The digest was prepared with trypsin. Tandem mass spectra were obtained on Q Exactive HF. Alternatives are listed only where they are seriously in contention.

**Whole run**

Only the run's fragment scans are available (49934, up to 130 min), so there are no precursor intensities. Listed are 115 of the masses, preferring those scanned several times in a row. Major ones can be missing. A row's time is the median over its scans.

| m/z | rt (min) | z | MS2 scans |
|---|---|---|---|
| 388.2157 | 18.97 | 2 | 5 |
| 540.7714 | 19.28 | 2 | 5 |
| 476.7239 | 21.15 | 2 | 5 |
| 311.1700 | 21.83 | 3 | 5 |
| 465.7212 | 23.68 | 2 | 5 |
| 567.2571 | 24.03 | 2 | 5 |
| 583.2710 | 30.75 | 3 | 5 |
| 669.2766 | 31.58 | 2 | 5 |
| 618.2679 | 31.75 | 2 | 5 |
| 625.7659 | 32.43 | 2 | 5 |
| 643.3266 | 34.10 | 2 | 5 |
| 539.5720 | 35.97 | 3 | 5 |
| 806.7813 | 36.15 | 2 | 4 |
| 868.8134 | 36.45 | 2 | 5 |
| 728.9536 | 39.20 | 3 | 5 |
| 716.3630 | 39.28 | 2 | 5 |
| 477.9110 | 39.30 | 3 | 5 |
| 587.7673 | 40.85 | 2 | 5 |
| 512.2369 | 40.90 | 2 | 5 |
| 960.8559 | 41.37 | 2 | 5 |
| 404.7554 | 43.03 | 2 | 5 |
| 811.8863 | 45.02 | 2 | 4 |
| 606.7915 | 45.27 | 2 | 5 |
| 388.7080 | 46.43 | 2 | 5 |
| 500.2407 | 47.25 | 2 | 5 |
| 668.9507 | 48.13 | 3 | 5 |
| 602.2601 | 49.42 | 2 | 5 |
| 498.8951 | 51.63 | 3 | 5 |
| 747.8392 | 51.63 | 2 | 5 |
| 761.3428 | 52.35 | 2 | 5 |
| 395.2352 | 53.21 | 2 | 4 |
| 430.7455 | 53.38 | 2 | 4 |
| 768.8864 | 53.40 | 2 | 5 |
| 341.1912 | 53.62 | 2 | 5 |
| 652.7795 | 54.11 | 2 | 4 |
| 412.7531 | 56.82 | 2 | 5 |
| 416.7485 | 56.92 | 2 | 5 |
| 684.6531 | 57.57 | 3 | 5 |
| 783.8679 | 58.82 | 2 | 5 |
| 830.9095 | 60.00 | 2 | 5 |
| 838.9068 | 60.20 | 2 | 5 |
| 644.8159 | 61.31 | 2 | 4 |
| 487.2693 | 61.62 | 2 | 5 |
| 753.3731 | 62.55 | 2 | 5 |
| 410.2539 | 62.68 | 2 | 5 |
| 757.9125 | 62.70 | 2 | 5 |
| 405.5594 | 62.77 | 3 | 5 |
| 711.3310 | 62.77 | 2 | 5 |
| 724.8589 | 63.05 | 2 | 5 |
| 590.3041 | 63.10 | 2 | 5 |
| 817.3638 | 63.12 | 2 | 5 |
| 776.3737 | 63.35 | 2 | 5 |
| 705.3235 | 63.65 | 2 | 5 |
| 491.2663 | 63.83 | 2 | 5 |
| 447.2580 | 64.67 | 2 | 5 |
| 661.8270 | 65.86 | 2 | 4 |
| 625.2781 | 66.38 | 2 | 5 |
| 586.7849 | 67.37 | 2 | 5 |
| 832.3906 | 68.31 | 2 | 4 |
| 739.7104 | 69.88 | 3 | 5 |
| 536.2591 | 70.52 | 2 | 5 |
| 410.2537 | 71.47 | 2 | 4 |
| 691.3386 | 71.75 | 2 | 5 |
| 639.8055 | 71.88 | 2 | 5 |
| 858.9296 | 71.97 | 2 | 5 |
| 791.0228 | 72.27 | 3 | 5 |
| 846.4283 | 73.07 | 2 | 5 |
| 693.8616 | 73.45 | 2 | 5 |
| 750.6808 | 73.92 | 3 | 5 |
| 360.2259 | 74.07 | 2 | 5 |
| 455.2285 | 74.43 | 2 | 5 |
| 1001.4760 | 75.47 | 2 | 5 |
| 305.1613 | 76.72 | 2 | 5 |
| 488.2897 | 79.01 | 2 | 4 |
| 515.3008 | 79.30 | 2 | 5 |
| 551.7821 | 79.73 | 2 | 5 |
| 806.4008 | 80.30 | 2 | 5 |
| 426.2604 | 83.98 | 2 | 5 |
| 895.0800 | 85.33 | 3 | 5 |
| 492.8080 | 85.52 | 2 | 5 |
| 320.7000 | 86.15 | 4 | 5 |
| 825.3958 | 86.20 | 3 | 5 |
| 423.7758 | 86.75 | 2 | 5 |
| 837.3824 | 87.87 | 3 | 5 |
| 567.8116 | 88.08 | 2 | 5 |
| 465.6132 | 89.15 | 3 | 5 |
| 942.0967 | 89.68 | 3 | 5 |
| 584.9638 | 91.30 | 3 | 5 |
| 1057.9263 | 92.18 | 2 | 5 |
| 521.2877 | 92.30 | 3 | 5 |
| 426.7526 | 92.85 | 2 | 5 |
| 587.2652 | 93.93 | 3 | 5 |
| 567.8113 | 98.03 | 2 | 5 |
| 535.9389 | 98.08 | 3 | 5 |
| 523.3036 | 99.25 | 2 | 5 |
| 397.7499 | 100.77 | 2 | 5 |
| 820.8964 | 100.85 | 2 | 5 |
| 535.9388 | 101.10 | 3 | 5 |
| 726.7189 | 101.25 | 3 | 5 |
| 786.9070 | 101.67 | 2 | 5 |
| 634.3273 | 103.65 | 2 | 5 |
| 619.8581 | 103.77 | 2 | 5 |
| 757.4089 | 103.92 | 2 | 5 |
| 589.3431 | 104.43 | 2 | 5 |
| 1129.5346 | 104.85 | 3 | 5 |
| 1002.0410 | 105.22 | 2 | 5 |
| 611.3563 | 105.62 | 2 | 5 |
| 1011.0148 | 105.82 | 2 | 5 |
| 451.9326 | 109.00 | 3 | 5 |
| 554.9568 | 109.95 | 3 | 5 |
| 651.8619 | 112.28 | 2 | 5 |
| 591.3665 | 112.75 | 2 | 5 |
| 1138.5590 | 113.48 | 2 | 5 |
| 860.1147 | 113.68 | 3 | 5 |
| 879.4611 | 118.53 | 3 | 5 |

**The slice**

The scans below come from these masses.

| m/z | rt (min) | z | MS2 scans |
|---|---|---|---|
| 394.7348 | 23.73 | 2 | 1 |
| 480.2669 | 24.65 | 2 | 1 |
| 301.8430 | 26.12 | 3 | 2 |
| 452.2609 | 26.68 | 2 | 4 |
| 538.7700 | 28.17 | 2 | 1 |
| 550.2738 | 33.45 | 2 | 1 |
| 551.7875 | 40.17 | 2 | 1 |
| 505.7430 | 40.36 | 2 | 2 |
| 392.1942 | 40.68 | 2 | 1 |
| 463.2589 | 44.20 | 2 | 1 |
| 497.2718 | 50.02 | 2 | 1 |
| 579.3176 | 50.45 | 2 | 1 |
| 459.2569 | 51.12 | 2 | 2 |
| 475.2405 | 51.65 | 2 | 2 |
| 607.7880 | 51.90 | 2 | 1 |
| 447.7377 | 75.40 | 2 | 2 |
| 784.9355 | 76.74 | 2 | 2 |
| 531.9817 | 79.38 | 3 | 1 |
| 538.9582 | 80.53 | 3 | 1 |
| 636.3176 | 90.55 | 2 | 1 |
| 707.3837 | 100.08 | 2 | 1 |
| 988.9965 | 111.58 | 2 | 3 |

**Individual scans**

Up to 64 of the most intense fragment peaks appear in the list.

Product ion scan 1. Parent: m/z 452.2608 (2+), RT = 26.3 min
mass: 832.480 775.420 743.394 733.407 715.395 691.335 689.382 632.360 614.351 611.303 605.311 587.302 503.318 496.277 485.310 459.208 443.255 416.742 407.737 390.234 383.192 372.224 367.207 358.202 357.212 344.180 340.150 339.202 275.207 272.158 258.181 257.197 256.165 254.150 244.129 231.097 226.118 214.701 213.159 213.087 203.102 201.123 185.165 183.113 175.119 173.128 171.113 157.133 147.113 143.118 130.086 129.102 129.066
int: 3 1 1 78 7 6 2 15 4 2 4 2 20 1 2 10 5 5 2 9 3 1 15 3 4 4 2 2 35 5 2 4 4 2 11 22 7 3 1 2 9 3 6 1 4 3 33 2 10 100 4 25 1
Candidates: {"AVTELDKK": "confident"}
Identified fragments: y(1) (147.113) | y(2) (275.207) | y(3) (390.234) | y(4) (503.318) | y(5) (632.360) | y(6) (733.407) | y(6)^2 (367.207) | y(7) (832.480) | y(7)^2 (416.742) | b(2) (171.113) | b(3) (272.158) | y(1)-H2O (129.102) | y(1)-NH3 (130.086) | y(2)-H2O (257.197) | y(2)-NH3 (258.181) | y(3)-H2O (372.224) | y(4)-H2O (485.310) | y(5)-H2O (614.351) | y(6)-H2O (715.395) | y(6)-H2O^2 (358.202) | y(7)-H2O^2 (407.737) | b(3)-H2O (254.150) | b(4)-H2O (383.192) | b(5)-H2O (496.277) | b(6)-H2O (611.303) | a(2) (143.118) | precursor-H2O^2 (443.255) | int(VT-CO) (173.128) | int(VT-H2O) (183.113) | int(VT) (201.123) | int(TE-CO) (203.102) | int(TE-H2O) (213.087) | int(TE) (231.097) | int(DK) (244.129) | int(TEL) (344.180) | int(LDK) (357.212) | int(TELD) (459.208)

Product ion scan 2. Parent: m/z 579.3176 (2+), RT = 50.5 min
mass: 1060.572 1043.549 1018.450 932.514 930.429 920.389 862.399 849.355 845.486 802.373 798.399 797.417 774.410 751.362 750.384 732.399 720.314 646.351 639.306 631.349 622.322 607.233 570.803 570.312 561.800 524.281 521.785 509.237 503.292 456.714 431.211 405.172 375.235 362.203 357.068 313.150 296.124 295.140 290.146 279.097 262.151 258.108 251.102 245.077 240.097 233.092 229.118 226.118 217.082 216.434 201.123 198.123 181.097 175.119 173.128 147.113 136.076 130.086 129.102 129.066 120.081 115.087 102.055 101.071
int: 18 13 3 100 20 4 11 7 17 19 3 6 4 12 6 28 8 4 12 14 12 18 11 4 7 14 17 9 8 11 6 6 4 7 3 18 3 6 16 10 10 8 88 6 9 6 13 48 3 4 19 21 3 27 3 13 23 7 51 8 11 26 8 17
Candidates: {"PQSLTQQLSR": "confident"}
Identified fragments: y(1) (175.119) | y(2) (262.151) | y(3) (375.235) | y(4) (503.292) | y(5) (631.349) | y(6) (732.399) | y(7) (845.486) | y(8) (932.514) | y(9) (1060.572) | b(2) (226.118) | b(3) (313.150) | y(9)-NH3 (1043.549) | y(9)-H2O^2 (521.785) | b(3)-H2O (295.140) | b(3)-NH3 (296.124) | a(2) (198.123) | precursor-H2O^2 (570.312) | precursor-NH3^2 (570.803) | imm. Q (101.071)

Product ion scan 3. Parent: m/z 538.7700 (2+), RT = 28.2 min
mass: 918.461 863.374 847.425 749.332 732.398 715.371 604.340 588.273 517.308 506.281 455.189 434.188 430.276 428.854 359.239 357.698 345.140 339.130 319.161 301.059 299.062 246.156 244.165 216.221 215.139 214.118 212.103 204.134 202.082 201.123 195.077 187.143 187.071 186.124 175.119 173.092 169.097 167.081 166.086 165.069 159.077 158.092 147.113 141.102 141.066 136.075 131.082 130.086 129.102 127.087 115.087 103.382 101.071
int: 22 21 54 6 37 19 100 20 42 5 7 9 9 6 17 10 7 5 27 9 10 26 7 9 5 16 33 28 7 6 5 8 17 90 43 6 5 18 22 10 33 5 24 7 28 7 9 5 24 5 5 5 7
Candidates: {"GTADQSSAIAR": "confident"}
Identified fragments: y(1) (175.119) | y(2) (246.156) | y(3) (359.239) | y(4) (430.276) | y(5) (517.308) | y(6) (604.340) | y(7) (732.398) | y(8) (847.425) | y(9) (918.461) | b(2) (159.077) | b(4) (345.140) | y(1)-NH3 (158.092) | y(7)-NH3 (715.371) | y(7)-H2O^2 (357.698) | b(2)-H2O (141.066) | b(3)-H2O (212.103) | b(5)-H2O (455.189) | a(2) (131.082) | int(TA) (173.092) | int(AD) (187.071) | imm. Q (101.071)

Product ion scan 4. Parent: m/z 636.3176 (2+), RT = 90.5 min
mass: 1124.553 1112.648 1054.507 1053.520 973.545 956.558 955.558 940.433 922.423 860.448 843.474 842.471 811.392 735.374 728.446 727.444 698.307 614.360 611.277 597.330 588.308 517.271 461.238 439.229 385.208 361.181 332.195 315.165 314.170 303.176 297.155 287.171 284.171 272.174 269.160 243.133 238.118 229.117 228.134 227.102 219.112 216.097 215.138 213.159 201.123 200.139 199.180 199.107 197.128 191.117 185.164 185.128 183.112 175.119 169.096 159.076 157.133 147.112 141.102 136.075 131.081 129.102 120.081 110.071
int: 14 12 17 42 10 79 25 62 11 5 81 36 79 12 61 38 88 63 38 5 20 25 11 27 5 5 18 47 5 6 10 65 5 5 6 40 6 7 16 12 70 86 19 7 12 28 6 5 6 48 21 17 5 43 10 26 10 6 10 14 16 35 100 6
Candidates: {"FALELSGDYTR": "confident"}
Identified fragments: y(1) (175.119) | y(3) (439.229) | y(5) (611.277) | y(6) (698.307) | y(7) (811.392) | y(8) (940.433) | y(9) (1053.520) | y(10) (1124.553) | b(2) (219.112) | b(3) (332.195) | b(4) (461.238) | y(8)-H2O (922.423) | a(2) (191.117) | int(ALE) (314.170) | imm. F (120.081) | imm. Y (136.075)

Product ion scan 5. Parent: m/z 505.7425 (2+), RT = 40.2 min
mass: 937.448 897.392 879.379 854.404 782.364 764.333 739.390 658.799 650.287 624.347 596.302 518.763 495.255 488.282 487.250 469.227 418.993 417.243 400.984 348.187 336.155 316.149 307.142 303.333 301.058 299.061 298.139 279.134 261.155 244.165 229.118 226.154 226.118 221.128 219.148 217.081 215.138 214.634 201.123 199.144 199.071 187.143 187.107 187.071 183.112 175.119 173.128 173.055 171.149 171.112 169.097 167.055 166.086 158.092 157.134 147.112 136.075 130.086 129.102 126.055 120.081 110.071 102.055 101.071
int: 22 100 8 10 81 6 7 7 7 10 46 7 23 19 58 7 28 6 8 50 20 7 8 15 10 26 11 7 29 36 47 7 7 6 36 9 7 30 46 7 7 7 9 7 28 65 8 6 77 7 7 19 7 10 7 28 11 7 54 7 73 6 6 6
Candidates: {"IDGETFSGGK": "confident"}
Identified fragments: y(1) (147.112) | y(3) (261.155) | y(4) (348.187) | y(5) (495.255) | y(6) (596.302) | y(8) (782.364) | y(9) (897.392) | b(2) (229.118) | y(1)-H2O (129.102) | y(1)-NH3 (130.086) | y(2)-NH3 (187.107) | y(9)-H2O (879.379) | a(2) (201.123) | int(DG) (173.055) | int(GE) (187.071) | int(TFS) (336.155) | imm. E (102.055) | imm. F (120.081)

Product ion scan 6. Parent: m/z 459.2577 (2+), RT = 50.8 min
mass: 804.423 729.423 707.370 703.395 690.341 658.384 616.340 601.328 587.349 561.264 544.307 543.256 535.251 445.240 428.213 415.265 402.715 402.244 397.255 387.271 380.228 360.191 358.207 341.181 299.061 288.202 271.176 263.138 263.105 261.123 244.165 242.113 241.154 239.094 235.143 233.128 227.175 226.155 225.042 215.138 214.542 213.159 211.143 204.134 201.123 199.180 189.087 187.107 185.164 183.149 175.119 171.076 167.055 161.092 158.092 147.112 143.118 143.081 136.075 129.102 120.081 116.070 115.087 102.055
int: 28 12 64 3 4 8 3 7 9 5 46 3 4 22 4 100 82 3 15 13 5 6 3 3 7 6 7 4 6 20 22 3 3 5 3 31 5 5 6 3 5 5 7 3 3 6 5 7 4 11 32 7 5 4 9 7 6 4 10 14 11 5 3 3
Candidates: {"IPYVSNPK": "confident"}
Identified fragments: y(1) (147.112) | y(2) (244.165) | y(3) (358.207) | y(4) (445.240) | y(5) (544.307) | y(6) (707.370) | y(7) (804.423) | y(7)^2 (402.715) | b(2) (211.143) | y(1)-H2O (129.102) | y(2)-H2O (226.155) | y(3)-NH3 (341.181) | y(4)-NH3 (428.213) | y(6)-NH3 (690.341) | a(2) (183.149) | int(VS) (187.107) | int(PY-CO) (233.128) | int(YV-CO) (235.143) | int(PY) (261.123) | int(YV) (263.138) | int(PYV) (360.191) | int(PYVSN) (561.264) | imm. Y (136.075)

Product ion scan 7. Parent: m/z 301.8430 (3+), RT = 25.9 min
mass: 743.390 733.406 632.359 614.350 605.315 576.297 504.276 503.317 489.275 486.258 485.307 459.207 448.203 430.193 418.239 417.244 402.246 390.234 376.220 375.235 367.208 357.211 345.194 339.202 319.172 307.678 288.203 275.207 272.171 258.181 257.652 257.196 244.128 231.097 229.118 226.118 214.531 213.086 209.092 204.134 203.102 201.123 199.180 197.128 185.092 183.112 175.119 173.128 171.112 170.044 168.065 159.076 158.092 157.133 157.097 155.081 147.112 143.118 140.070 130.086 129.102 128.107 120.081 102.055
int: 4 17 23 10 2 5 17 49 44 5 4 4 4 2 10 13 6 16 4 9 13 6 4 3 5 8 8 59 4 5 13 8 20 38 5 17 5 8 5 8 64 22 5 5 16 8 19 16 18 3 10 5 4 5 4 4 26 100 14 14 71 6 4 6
The same neutral mass as scan 1, at another charge and at about the same time. Recurring here: that scan's b(2), y(1), y(2), y(3), y(4), y(5), y(6) and y(6)^2.
Candidates: {"AVTELDKK": "confident"}
Identified fragments: y(1) (147.112) | y(2) (275.207) | y(3) (390.234) | y(4) (503.317) | y(5) (632.359) | y(6) (733.406) | y(6)^2 (367.208) | b(2) (171.112) | y(1)-H2O (129.102) | y(1)-NH3 (130.086) | y(2)-H2O (257.196) | y(2)-NH3 (258.181) | y(4)-H2O (485.307) | y(5)-H2O (614.350) | y(5)-H2O^2 (307.678) | a(2) (143.118) | int(LDK) (357.211) | int(TELD) (459.207) | int(ELDK) (486.258) | imm. E (102.055)

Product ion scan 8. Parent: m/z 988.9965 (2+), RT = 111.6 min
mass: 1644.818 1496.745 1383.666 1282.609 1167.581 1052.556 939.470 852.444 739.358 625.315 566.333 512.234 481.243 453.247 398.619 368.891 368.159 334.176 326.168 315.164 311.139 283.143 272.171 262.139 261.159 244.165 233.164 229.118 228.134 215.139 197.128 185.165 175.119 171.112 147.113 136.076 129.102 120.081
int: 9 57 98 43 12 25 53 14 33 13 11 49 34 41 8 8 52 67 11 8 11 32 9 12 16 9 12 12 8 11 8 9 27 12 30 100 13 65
Candidates: {"IGYFLTDDLSLNLSYDK": "confident"}
Identified fragments: y(1) (147.113) | y(2) (262.139) | y(4) (512.234) | y(5) (625.315) | y(6) (739.358) | y(7) (852.444) | y(8) (939.470) | y(9) (1052.556) | y(10) (1167.581) | y(11) (1282.609) | y(12) (1383.666) | y(13) (1496.745) | b(2) (171.112) | b(3) (334.176) | b(4) (481.243) | y(1)-H2O (129.102) | a(4) (453.247) | int(LT-H2O) (197.128) | int(LT) (215.139) | int(LN) (228.134) | int(DL) (229.118) | int(FL-CO) (233.164) | int(FL) (261.159) | int(YF-CO) (283.143) | int(YF) (311.139) | int(SLN) (315.164) | int(GYF) (368.159) | imm. F (120.081) | imm. Y (136.076)

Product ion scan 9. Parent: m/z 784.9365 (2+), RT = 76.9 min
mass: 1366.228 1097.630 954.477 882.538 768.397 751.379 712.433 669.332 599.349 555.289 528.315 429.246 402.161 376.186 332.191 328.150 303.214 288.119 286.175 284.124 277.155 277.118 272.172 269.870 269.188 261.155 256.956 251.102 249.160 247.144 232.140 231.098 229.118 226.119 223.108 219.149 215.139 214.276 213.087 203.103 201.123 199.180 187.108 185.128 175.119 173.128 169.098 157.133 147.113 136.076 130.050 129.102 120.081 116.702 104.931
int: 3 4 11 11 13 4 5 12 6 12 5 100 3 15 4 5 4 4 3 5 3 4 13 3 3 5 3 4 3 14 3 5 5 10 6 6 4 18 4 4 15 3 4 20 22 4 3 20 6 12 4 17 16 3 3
Candidates: {"AITEGNTGILAVPANK": "confident"}
Identified fragments: y(1) (147.113) | y(2) (261.155) | y(3) (332.191) | y(4) (429.246) | y(5) (528.315) | y(6) (599.349) | y(7) (712.433) | y(9) (882.538) | y(11) (1097.630) | b(2) (185.128) | b(3) (286.175) | y(1)-H2O (129.102) | a(2) (157.133) | int(PA) (169.098) | int(TE-CO) (203.103) | int(TE-H2O) (213.087) | int(IT) (215.139) | int(TE) (231.098) | int(TEG) (288.119) | int(TEGN) (402.161)

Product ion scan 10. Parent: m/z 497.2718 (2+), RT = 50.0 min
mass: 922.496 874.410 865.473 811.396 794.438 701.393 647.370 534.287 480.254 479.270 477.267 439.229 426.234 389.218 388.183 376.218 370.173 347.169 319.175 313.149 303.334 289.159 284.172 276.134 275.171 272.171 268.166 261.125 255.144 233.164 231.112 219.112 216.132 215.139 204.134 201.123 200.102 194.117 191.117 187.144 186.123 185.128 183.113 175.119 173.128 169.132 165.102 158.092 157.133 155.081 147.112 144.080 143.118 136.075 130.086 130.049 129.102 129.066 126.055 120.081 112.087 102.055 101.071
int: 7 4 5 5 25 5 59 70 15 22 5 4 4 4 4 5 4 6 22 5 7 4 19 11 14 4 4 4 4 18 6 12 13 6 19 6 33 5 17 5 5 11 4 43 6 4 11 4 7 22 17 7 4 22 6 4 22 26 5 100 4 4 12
Candidates: {"AGAFLGTTAGK": "confident"}
Identified fragments: y(1) (147.112) | y(2) (204.134) | y(3) (275.171) | y(4) (376.218) | y(5) (477.267) | y(6) (534.287) | y(7) (647.370) | y(8) (794.438) | y(9) (865.473) | y(10) (922.496) | b(2) (129.066) | b(3) (200.102) | b(4) (347.169) | y(1)-H2O (129.102) | y(1)-NH3 (130.086) | y(2)-H2O (186.123) | a(2) (101.071) | a(4) (319.175) | int(AF-CO) (191.117) | int(AF) (219.112) | int(GAF) (276.134) | int(GAFL) (389.218) | imm. F (120.081)

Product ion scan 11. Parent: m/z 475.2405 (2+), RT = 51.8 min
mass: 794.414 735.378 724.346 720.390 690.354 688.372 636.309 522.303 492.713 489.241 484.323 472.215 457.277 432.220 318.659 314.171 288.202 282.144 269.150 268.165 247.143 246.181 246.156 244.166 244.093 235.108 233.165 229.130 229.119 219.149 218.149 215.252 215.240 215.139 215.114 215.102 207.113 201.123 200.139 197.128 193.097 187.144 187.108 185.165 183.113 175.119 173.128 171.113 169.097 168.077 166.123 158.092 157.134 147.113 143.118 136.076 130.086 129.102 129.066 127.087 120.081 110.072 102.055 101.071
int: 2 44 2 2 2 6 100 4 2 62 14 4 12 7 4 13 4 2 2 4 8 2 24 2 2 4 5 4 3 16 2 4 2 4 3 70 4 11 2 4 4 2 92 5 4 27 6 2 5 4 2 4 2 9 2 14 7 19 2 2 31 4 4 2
Candidates: {"DVVFGGEAR": "confident"}
Identified fragments: y(1) (175.119) | y(2) (246.156) | y(4) (432.220) | y(5) (489.241) | y(6) (636.309) | y(6)^2 (318.659) | y(7) (735.378) | b(2) (215.102) | b(3) (314.171) | y(1)-NH3 (158.092) | y(2)-NH3 (229.130) | y(5)-NH3 (472.215) | a(2) (187.108) | int(VF-CO) (219.149) | int(GGE) (244.093) | int(VF) (247.143) | imm. E (102.055) | imm. F (120.081)

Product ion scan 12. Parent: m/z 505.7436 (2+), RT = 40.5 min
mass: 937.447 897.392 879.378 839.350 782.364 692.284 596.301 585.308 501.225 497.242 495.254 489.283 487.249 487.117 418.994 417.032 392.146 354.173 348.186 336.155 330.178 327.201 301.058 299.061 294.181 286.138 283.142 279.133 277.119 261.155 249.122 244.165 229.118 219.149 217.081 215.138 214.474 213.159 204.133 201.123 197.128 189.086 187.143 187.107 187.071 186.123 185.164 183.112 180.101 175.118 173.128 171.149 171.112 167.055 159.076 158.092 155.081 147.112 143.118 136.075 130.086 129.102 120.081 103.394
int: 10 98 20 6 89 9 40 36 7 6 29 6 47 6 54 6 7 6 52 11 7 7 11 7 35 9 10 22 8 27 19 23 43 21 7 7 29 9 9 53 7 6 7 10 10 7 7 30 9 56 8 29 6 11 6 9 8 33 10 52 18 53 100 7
Same precursor as scan 5 and at about the same time. Shared peaks include that scan's b(2), y(1), y(3), y(4), y(5), y(6), y(8) and y(9).
Candidates: {"IDGETFSGGK": "confident"}
Identified fragments: y(1) (147.112) | y(2) (204.133) | y(3) (261.155) | y(4) (348.186) | y(5) (495.254) | y(6) (596.301) | y(8) (782.364) | y(9) (897.392) | b(2) (229.118) | b(3) (286.138) | y(1)-H2O (129.102) | y(1)-NH3 (130.086) | y(2)-H2O (186.123) | y(2)-NH3 (187.107) | y(4)-H2O (330.178) | y(7)-H2O^2 (354.173) | y(9)-H2O (879.378) | a(2) (201.123) | int(GE-CO) (159.076) | int(GE) (187.071) | int(TF) (249.122) | int(TFS) (336.155) | imm. F (120.081)

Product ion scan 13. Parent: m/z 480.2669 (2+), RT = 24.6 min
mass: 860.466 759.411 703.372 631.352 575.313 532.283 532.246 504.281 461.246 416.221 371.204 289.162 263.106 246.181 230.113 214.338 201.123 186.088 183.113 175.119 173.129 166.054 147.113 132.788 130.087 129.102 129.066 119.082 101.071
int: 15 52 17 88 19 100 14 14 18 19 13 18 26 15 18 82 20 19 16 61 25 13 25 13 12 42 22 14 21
Candidates: {"VTQVATQGR": "confident"}
Identified fragments: y(1) (175.119) | y(4) (461.246) | y(5) (532.283) | y(6) (631.352) | y(7) (759.411) | y(8) (860.466) | b(2) (201.123) | y(7)-H2O^2 (371.204) | b(2)-H2O (183.113) | a(2) (173.129) | int(QG) (186.088) | int(TQ) (230.113) | imm. Q (101.071)

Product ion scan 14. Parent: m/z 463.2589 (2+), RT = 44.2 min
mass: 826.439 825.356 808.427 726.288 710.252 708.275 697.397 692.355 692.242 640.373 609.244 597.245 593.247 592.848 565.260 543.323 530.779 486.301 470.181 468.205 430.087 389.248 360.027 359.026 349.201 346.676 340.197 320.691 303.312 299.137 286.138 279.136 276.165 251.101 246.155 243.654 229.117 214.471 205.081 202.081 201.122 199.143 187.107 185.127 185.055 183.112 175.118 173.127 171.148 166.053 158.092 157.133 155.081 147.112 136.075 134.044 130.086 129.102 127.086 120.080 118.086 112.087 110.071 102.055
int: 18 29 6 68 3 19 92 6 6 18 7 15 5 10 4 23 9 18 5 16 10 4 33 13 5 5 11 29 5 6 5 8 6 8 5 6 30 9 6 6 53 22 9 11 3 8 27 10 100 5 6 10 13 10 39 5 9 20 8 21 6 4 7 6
Candidates: {"VEGPGPLTR": "confident"}
Identified fragments: y(1) (175.118) | y(2) (276.165) | y(3) (389.248) | y(4) (486.301) | y(4)^2 (243.654) | y(5) (543.323) | y(6) (640.373) | y(6)^2 (320.691) | y(7) (697.397) | y(7)^2 (349.201) | y(8) (826.439) | b(2) (229.117) | b(3) (286.138) | y(1)-NH3 (158.092) | y(7)-H2O^2 (340.197) | y(8)-H2O (808.427) | a(2) (201.122) | imm. E (102.055) | imm. R-NH3 (112.087)

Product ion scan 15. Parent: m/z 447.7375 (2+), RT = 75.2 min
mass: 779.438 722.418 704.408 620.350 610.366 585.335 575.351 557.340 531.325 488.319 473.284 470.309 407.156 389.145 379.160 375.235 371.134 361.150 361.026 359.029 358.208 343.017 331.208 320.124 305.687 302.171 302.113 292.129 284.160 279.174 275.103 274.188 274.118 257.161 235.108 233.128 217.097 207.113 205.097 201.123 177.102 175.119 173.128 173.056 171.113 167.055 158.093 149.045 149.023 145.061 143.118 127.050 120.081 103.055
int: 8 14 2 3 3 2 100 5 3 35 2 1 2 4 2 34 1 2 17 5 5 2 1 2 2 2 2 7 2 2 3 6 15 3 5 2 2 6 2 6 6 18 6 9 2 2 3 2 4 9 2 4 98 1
Candidates: {"N(deam)GFSITVR": "confident"}
Identified fragments: y(1) (175.119) | y(2) (274.188) | y(3) (375.235) | y(4) (488.319) | y(5) (575.351) | y(6) (722.418) | y(7) (779.438) | b(2) (173.056) | b(3) (320.124) | b(4) (407.156) | y(1)-NH3 (158.093) | y(2)-NH3 (257.161) | y(3)-NH3 (358.208) | y(4)-H2O (470.309) | y(5)-H2O (557.340) | y(5)-H2O^2 (279.174) | y(6)-H2O (704.408) | b(3)-H2O (302.113) | b(4)-H2O (389.145) | a(2) (145.061) | a(3) (292.129) | a(4) (379.160) | int(SI-CO) (173.128) | int(GF-CO) (177.102) | int(SI) (201.123) | int(GF) (205.097) | int(FS-CO) (207.113) | int(FS-H2O) (217.097) | int(FS) (235.108) | int(SIT-H2O) (284.160) | int(SIT) (302.171) | imm. F (120.081)

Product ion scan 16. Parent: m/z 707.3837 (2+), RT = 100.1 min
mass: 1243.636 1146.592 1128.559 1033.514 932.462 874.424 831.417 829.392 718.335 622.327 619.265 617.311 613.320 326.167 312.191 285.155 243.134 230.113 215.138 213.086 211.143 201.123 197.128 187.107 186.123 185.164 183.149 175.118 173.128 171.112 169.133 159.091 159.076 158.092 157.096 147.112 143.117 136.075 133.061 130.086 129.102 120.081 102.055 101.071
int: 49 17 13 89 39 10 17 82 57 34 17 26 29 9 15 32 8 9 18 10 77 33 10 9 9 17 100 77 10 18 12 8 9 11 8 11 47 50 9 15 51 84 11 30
Candidates: {"AVPLTTLVEEADR": "confident"}
Identified fragments: y(1) (175.118) | y(5) (619.265) | y(6) (718.335) | y(7) (831.417) | y(8) (932.462) | y(9) (1033.514) | y(10) (1146.592) | y(11) (1243.636) | y(11)^2 (622.327) | b(2) (171.112) | y(1)-NH3 (158.092) | y(11)-H2O^2 (613.320) | a(2) (143.117) | int(PLT) (312.191) | imm. E (102.055)

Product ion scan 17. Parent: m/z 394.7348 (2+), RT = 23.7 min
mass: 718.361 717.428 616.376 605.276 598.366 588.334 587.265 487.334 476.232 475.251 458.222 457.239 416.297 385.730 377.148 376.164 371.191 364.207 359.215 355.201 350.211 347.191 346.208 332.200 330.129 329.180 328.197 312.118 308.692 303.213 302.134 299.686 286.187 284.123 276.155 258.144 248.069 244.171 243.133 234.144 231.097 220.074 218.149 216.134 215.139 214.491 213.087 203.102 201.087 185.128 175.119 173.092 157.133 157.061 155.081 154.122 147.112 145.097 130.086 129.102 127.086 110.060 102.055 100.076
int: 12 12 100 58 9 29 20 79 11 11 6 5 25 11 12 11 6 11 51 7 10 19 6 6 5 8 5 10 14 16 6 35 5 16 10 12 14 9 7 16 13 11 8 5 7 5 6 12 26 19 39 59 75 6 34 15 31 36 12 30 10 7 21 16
Candidates: {"ATEALRK": "confident"}
Identified fragments: y(1) (147.112) | y(2) (303.213) | y(3) (416.297) | y(4) (487.334) | y(4)^2 (244.171) | y(5) (616.376) | y(5)^2 (308.692) | y(6) (717.428) | y(6)^2 (359.215) | b(2) (173.092) | b(3) (302.134) | y(1)-H2O (129.102) | y(1)-NH3 (130.086) | y(2)-NH3 (286.187) | y(5)-H2O (598.366) | y(5)-H2O^2 (299.686) | y(6)-H2O^2 (350.211) | b(2)-H2O (155.081) | b(3)-H2O (284.123) | a(2) (145.097) | precursor-H2O^2 (385.730) | int(AL-CO) (157.133) | int(AL) (185.128) | int(EA) (201.087) | int(TE-CO) (203.102) | int(TE-H2O) (213.087) | int(TE) (231.097) | imm. E (102.055)

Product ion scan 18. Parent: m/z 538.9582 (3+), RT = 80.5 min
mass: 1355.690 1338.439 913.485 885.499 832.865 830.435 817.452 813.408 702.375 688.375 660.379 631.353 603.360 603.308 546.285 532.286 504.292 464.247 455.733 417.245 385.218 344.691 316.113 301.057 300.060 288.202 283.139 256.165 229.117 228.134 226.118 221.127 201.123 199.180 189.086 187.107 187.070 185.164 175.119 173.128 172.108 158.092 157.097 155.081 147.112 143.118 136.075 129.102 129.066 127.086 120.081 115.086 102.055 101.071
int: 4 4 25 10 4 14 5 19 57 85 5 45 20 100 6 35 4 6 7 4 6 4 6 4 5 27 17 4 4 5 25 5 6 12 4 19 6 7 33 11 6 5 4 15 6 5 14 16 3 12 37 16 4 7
Candidates: {"RVEFVGPQVGEELR": "confident"}
Identified fragments: y(1) (175.119) | y(2) (288.202) | y(3) (417.245) | y(4) (546.285) | y(5) (603.308) | y(6) (702.375) | y(7) (830.435) | y(8)^2 (464.247) | b(3) (385.218) | b(4) (532.286) | b(5) (631.353) | b(6) (688.375) | b(6)^2 (344.691) | b(8) (913.485) | y(1)-NH3 (158.092) | y(7)-NH3 (813.408) | y(8)-NH3^2 (455.733) | b(2)-NH3^2 (120.081) | a(4) (504.292) | a(5) (603.360) | a(6) (660.379) | int(GP-CO) (127.086) | int(VG-CO) (129.102) | int(GP) (155.081) | int(VG) (157.097) | int(GE) (187.070) | int(VE-CO) (201.123) | int(PQ) (226.118) | int(QV) (228.134) | int(VE) (229.117) | int(GPQ) (283.139) | int(GEE) (316.113) | imm. Q (101.071) | imm. E (102.055)

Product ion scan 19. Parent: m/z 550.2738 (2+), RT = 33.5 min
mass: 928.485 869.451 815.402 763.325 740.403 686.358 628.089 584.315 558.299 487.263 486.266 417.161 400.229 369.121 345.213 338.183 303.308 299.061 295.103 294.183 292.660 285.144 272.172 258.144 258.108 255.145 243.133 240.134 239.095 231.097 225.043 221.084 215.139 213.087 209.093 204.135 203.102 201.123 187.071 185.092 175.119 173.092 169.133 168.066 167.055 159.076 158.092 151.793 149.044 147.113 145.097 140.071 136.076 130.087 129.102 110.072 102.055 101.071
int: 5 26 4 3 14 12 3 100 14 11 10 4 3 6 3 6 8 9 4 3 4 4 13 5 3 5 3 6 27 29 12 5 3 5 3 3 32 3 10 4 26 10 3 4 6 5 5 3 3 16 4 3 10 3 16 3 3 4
Candidates: {"TEEGVPSQPR": "confident"}
Identified fragments: y(1) (175.119) | y(2) (272.172) | y(3) (400.229) | y(4) (487.263) | y(5) (584.315) | y(5)^2 (292.660) | y(7) (740.403) | y(8) (869.451) | b(2) (231.097) | b(4) (417.161) | y(1)-NH3 (158.092) | y(2)-NH3 (255.145) | b(2)-H2O (213.087) | a(2) (203.102) | int(EG-CO) (159.076) | int(PS) (185.092) | int(EG) (187.071) | imm. Q (101.071) | imm. E (102.055)

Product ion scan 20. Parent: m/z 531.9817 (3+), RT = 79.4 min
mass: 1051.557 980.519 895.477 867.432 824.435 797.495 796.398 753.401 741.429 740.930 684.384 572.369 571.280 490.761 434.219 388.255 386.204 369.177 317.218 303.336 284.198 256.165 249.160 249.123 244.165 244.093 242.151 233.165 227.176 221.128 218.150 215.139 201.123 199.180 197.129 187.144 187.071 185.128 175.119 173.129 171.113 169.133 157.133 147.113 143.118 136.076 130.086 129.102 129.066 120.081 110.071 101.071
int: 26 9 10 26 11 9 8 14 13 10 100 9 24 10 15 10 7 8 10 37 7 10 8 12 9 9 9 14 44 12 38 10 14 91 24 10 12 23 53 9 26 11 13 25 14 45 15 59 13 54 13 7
Candidates: {"LLAIDRDPQAIAVAK": "confident"}
Identified fragments: y(1) (147.113) | y(2) (218.150) | y(3) (317.218) | y(4) (388.255) | y(6) (572.369) | y(8) (797.495) | y(13)^2 (684.384) | y(14)^2 (740.930) | b(2) (227.176) | y(1)-H2O (129.102) | y(1)-NH3 (130.086) | y(2)-NH3 (201.123) | y(9)-NH3 (895.477) | a(2) (199.180) | int(AVA) (242.151) | int(AIA) (256.165) | int(IAV) (284.198) | imm. Q (101.071) | y(14)^2 13C (741.429)

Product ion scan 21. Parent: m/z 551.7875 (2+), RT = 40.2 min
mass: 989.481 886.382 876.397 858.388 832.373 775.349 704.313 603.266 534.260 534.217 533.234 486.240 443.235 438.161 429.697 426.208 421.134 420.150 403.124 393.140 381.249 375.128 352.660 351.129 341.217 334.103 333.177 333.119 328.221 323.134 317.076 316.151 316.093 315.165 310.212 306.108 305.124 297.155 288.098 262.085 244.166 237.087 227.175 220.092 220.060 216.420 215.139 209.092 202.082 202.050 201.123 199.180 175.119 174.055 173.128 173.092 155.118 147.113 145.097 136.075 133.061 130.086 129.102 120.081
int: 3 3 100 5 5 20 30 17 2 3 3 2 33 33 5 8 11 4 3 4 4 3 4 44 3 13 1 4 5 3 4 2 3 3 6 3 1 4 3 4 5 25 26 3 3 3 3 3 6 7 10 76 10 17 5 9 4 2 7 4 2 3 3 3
Candidates: {"LLTATC(cam)PGNR": "possible", "LITATC(cam)PGNR": "possible"}
The sequence fits with Ile and with Leu.
Identified fragments, taking the likeliest candidate: y(1) (175.119) | y(4) (443.235) | y(5) (603.266) | y(6) (704.313) | y(6)^2 (352.660) | y(7) (775.349) | y(8) (876.397) | y(9) (989.481) | b(2) (227.175) | b(3) (328.221) | y(4)-NH3 (426.208) | y(8)-H2O (858.388) | y(8)-H2O^2 (429.697) | y(9)-H2O^2 (486.240) | b(3)-H2O (310.212) | b(4)-H2O (381.249) | a(2) (199.180) | int(TA-CO) (145.097) | int(TA) (173.092) | int(LT) (215.139) | int(TC(cam)) (262.085) | int(ATC(cam)) (333.119)

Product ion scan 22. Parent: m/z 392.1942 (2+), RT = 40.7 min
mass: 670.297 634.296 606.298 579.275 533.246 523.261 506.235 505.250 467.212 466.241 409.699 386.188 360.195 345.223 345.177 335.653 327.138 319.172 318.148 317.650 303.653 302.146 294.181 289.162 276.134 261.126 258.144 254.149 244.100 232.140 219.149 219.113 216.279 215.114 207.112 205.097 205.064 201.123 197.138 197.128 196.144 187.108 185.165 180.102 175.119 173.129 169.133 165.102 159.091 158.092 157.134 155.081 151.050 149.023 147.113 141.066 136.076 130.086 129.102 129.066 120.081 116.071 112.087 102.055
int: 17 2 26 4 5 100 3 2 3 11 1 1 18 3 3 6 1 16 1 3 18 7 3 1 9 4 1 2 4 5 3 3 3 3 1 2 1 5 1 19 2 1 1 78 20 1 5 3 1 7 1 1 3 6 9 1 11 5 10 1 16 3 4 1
Candidates: {"LM(ox)GFSGR": "confident"}
Identified fragments: y(1) (175.119) | y(2) (232.140) | y(3) (319.172) | y(4) (466.241) | y(5) (523.261) | y(6) (670.297) | y(6)^2 (335.653) | b(2) (261.126) | b(3) (318.148) | y(1)-NH3 (158.092) | y(2)-NH3 (215.114) | y(3)-NH3 (302.146) | y(5)-H2O (505.250) | y(5)-NH3 (506.235) | y(6)-CH4SO (606.298) | y(6)-CH4SO^2 (303.653) | y(6)-NH3^2 (327.138) | b(2)-CH4SO (197.128) | b(3)-CH4SO (254.149) | precursor-CH4SO^2 (360.195) | int(M(ox)G) (205.064) | int(GF) (205.097) | imm. R-NH3 (112.087) | imm. F (120.081)

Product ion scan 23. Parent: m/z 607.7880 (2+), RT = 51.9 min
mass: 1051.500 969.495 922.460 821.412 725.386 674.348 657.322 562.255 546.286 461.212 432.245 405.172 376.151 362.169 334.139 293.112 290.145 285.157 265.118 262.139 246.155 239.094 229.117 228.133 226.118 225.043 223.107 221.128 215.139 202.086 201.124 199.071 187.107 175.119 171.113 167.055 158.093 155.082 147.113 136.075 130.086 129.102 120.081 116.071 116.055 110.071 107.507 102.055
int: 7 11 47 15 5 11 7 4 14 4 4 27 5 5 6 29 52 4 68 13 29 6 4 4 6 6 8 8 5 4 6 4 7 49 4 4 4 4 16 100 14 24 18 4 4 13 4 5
Candidates: {"YETFQNAVDK": "confident"}
Identified fragments: y(1) (147.113) | y(2) (262.139) | y(4) (432.245) | y(5) (546.286) | y(6) (674.348) | y(7) (821.412) | y(8) (922.460) | y(9) (1051.500) | b(2) (293.112) | y(1)-H2O (129.102) | y(1)-NH3 (130.086) | y(6)-NH3 (657.322) | b(3)-H2O (376.151) | a(2) (265.118) | int(AV) (171.113) | int(NAV) (285.157) | int(FQNA) (461.212) | imm. E (102.055) | imm. F (120.081) | imm. Y (136.075)

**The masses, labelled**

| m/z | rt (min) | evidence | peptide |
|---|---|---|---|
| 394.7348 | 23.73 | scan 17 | ATEALRK |
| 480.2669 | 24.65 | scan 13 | VTQVATQGR |
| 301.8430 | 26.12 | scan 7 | AVTELDKK |
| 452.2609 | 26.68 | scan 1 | AVTELDKK |
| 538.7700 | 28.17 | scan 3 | GTADQSSAIAR |
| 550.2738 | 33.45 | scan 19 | TEEGVPSQPR |
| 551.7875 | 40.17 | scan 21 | LLTATC(cam)PGNR (I or L uncertain) |
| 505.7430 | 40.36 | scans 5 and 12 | IDGETFSGGK |
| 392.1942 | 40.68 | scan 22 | LM(ox)GFSGR |
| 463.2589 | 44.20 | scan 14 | VEGPGPLTR |
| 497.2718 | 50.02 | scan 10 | AGAFLGTTAGK |
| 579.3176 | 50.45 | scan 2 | PQSLTQQLSR |
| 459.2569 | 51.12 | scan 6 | IPYVSNPK |
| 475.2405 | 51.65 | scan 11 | DVVFGGEAR |
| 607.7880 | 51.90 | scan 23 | YETFQNAVDK |
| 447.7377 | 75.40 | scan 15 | N(deam)GFSITVR |
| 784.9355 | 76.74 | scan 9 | AITEGNTGILAVPANK |
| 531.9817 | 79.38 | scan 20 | LLAIDRDPQAIAVAK |
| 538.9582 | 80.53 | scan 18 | RVEFVGPQVGEELR |
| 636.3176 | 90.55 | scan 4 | FALELSGDYTR |
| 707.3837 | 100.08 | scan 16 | AVPLTTLVEEADR |
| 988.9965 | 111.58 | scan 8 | IGYFLTDDLSLNLSYDK |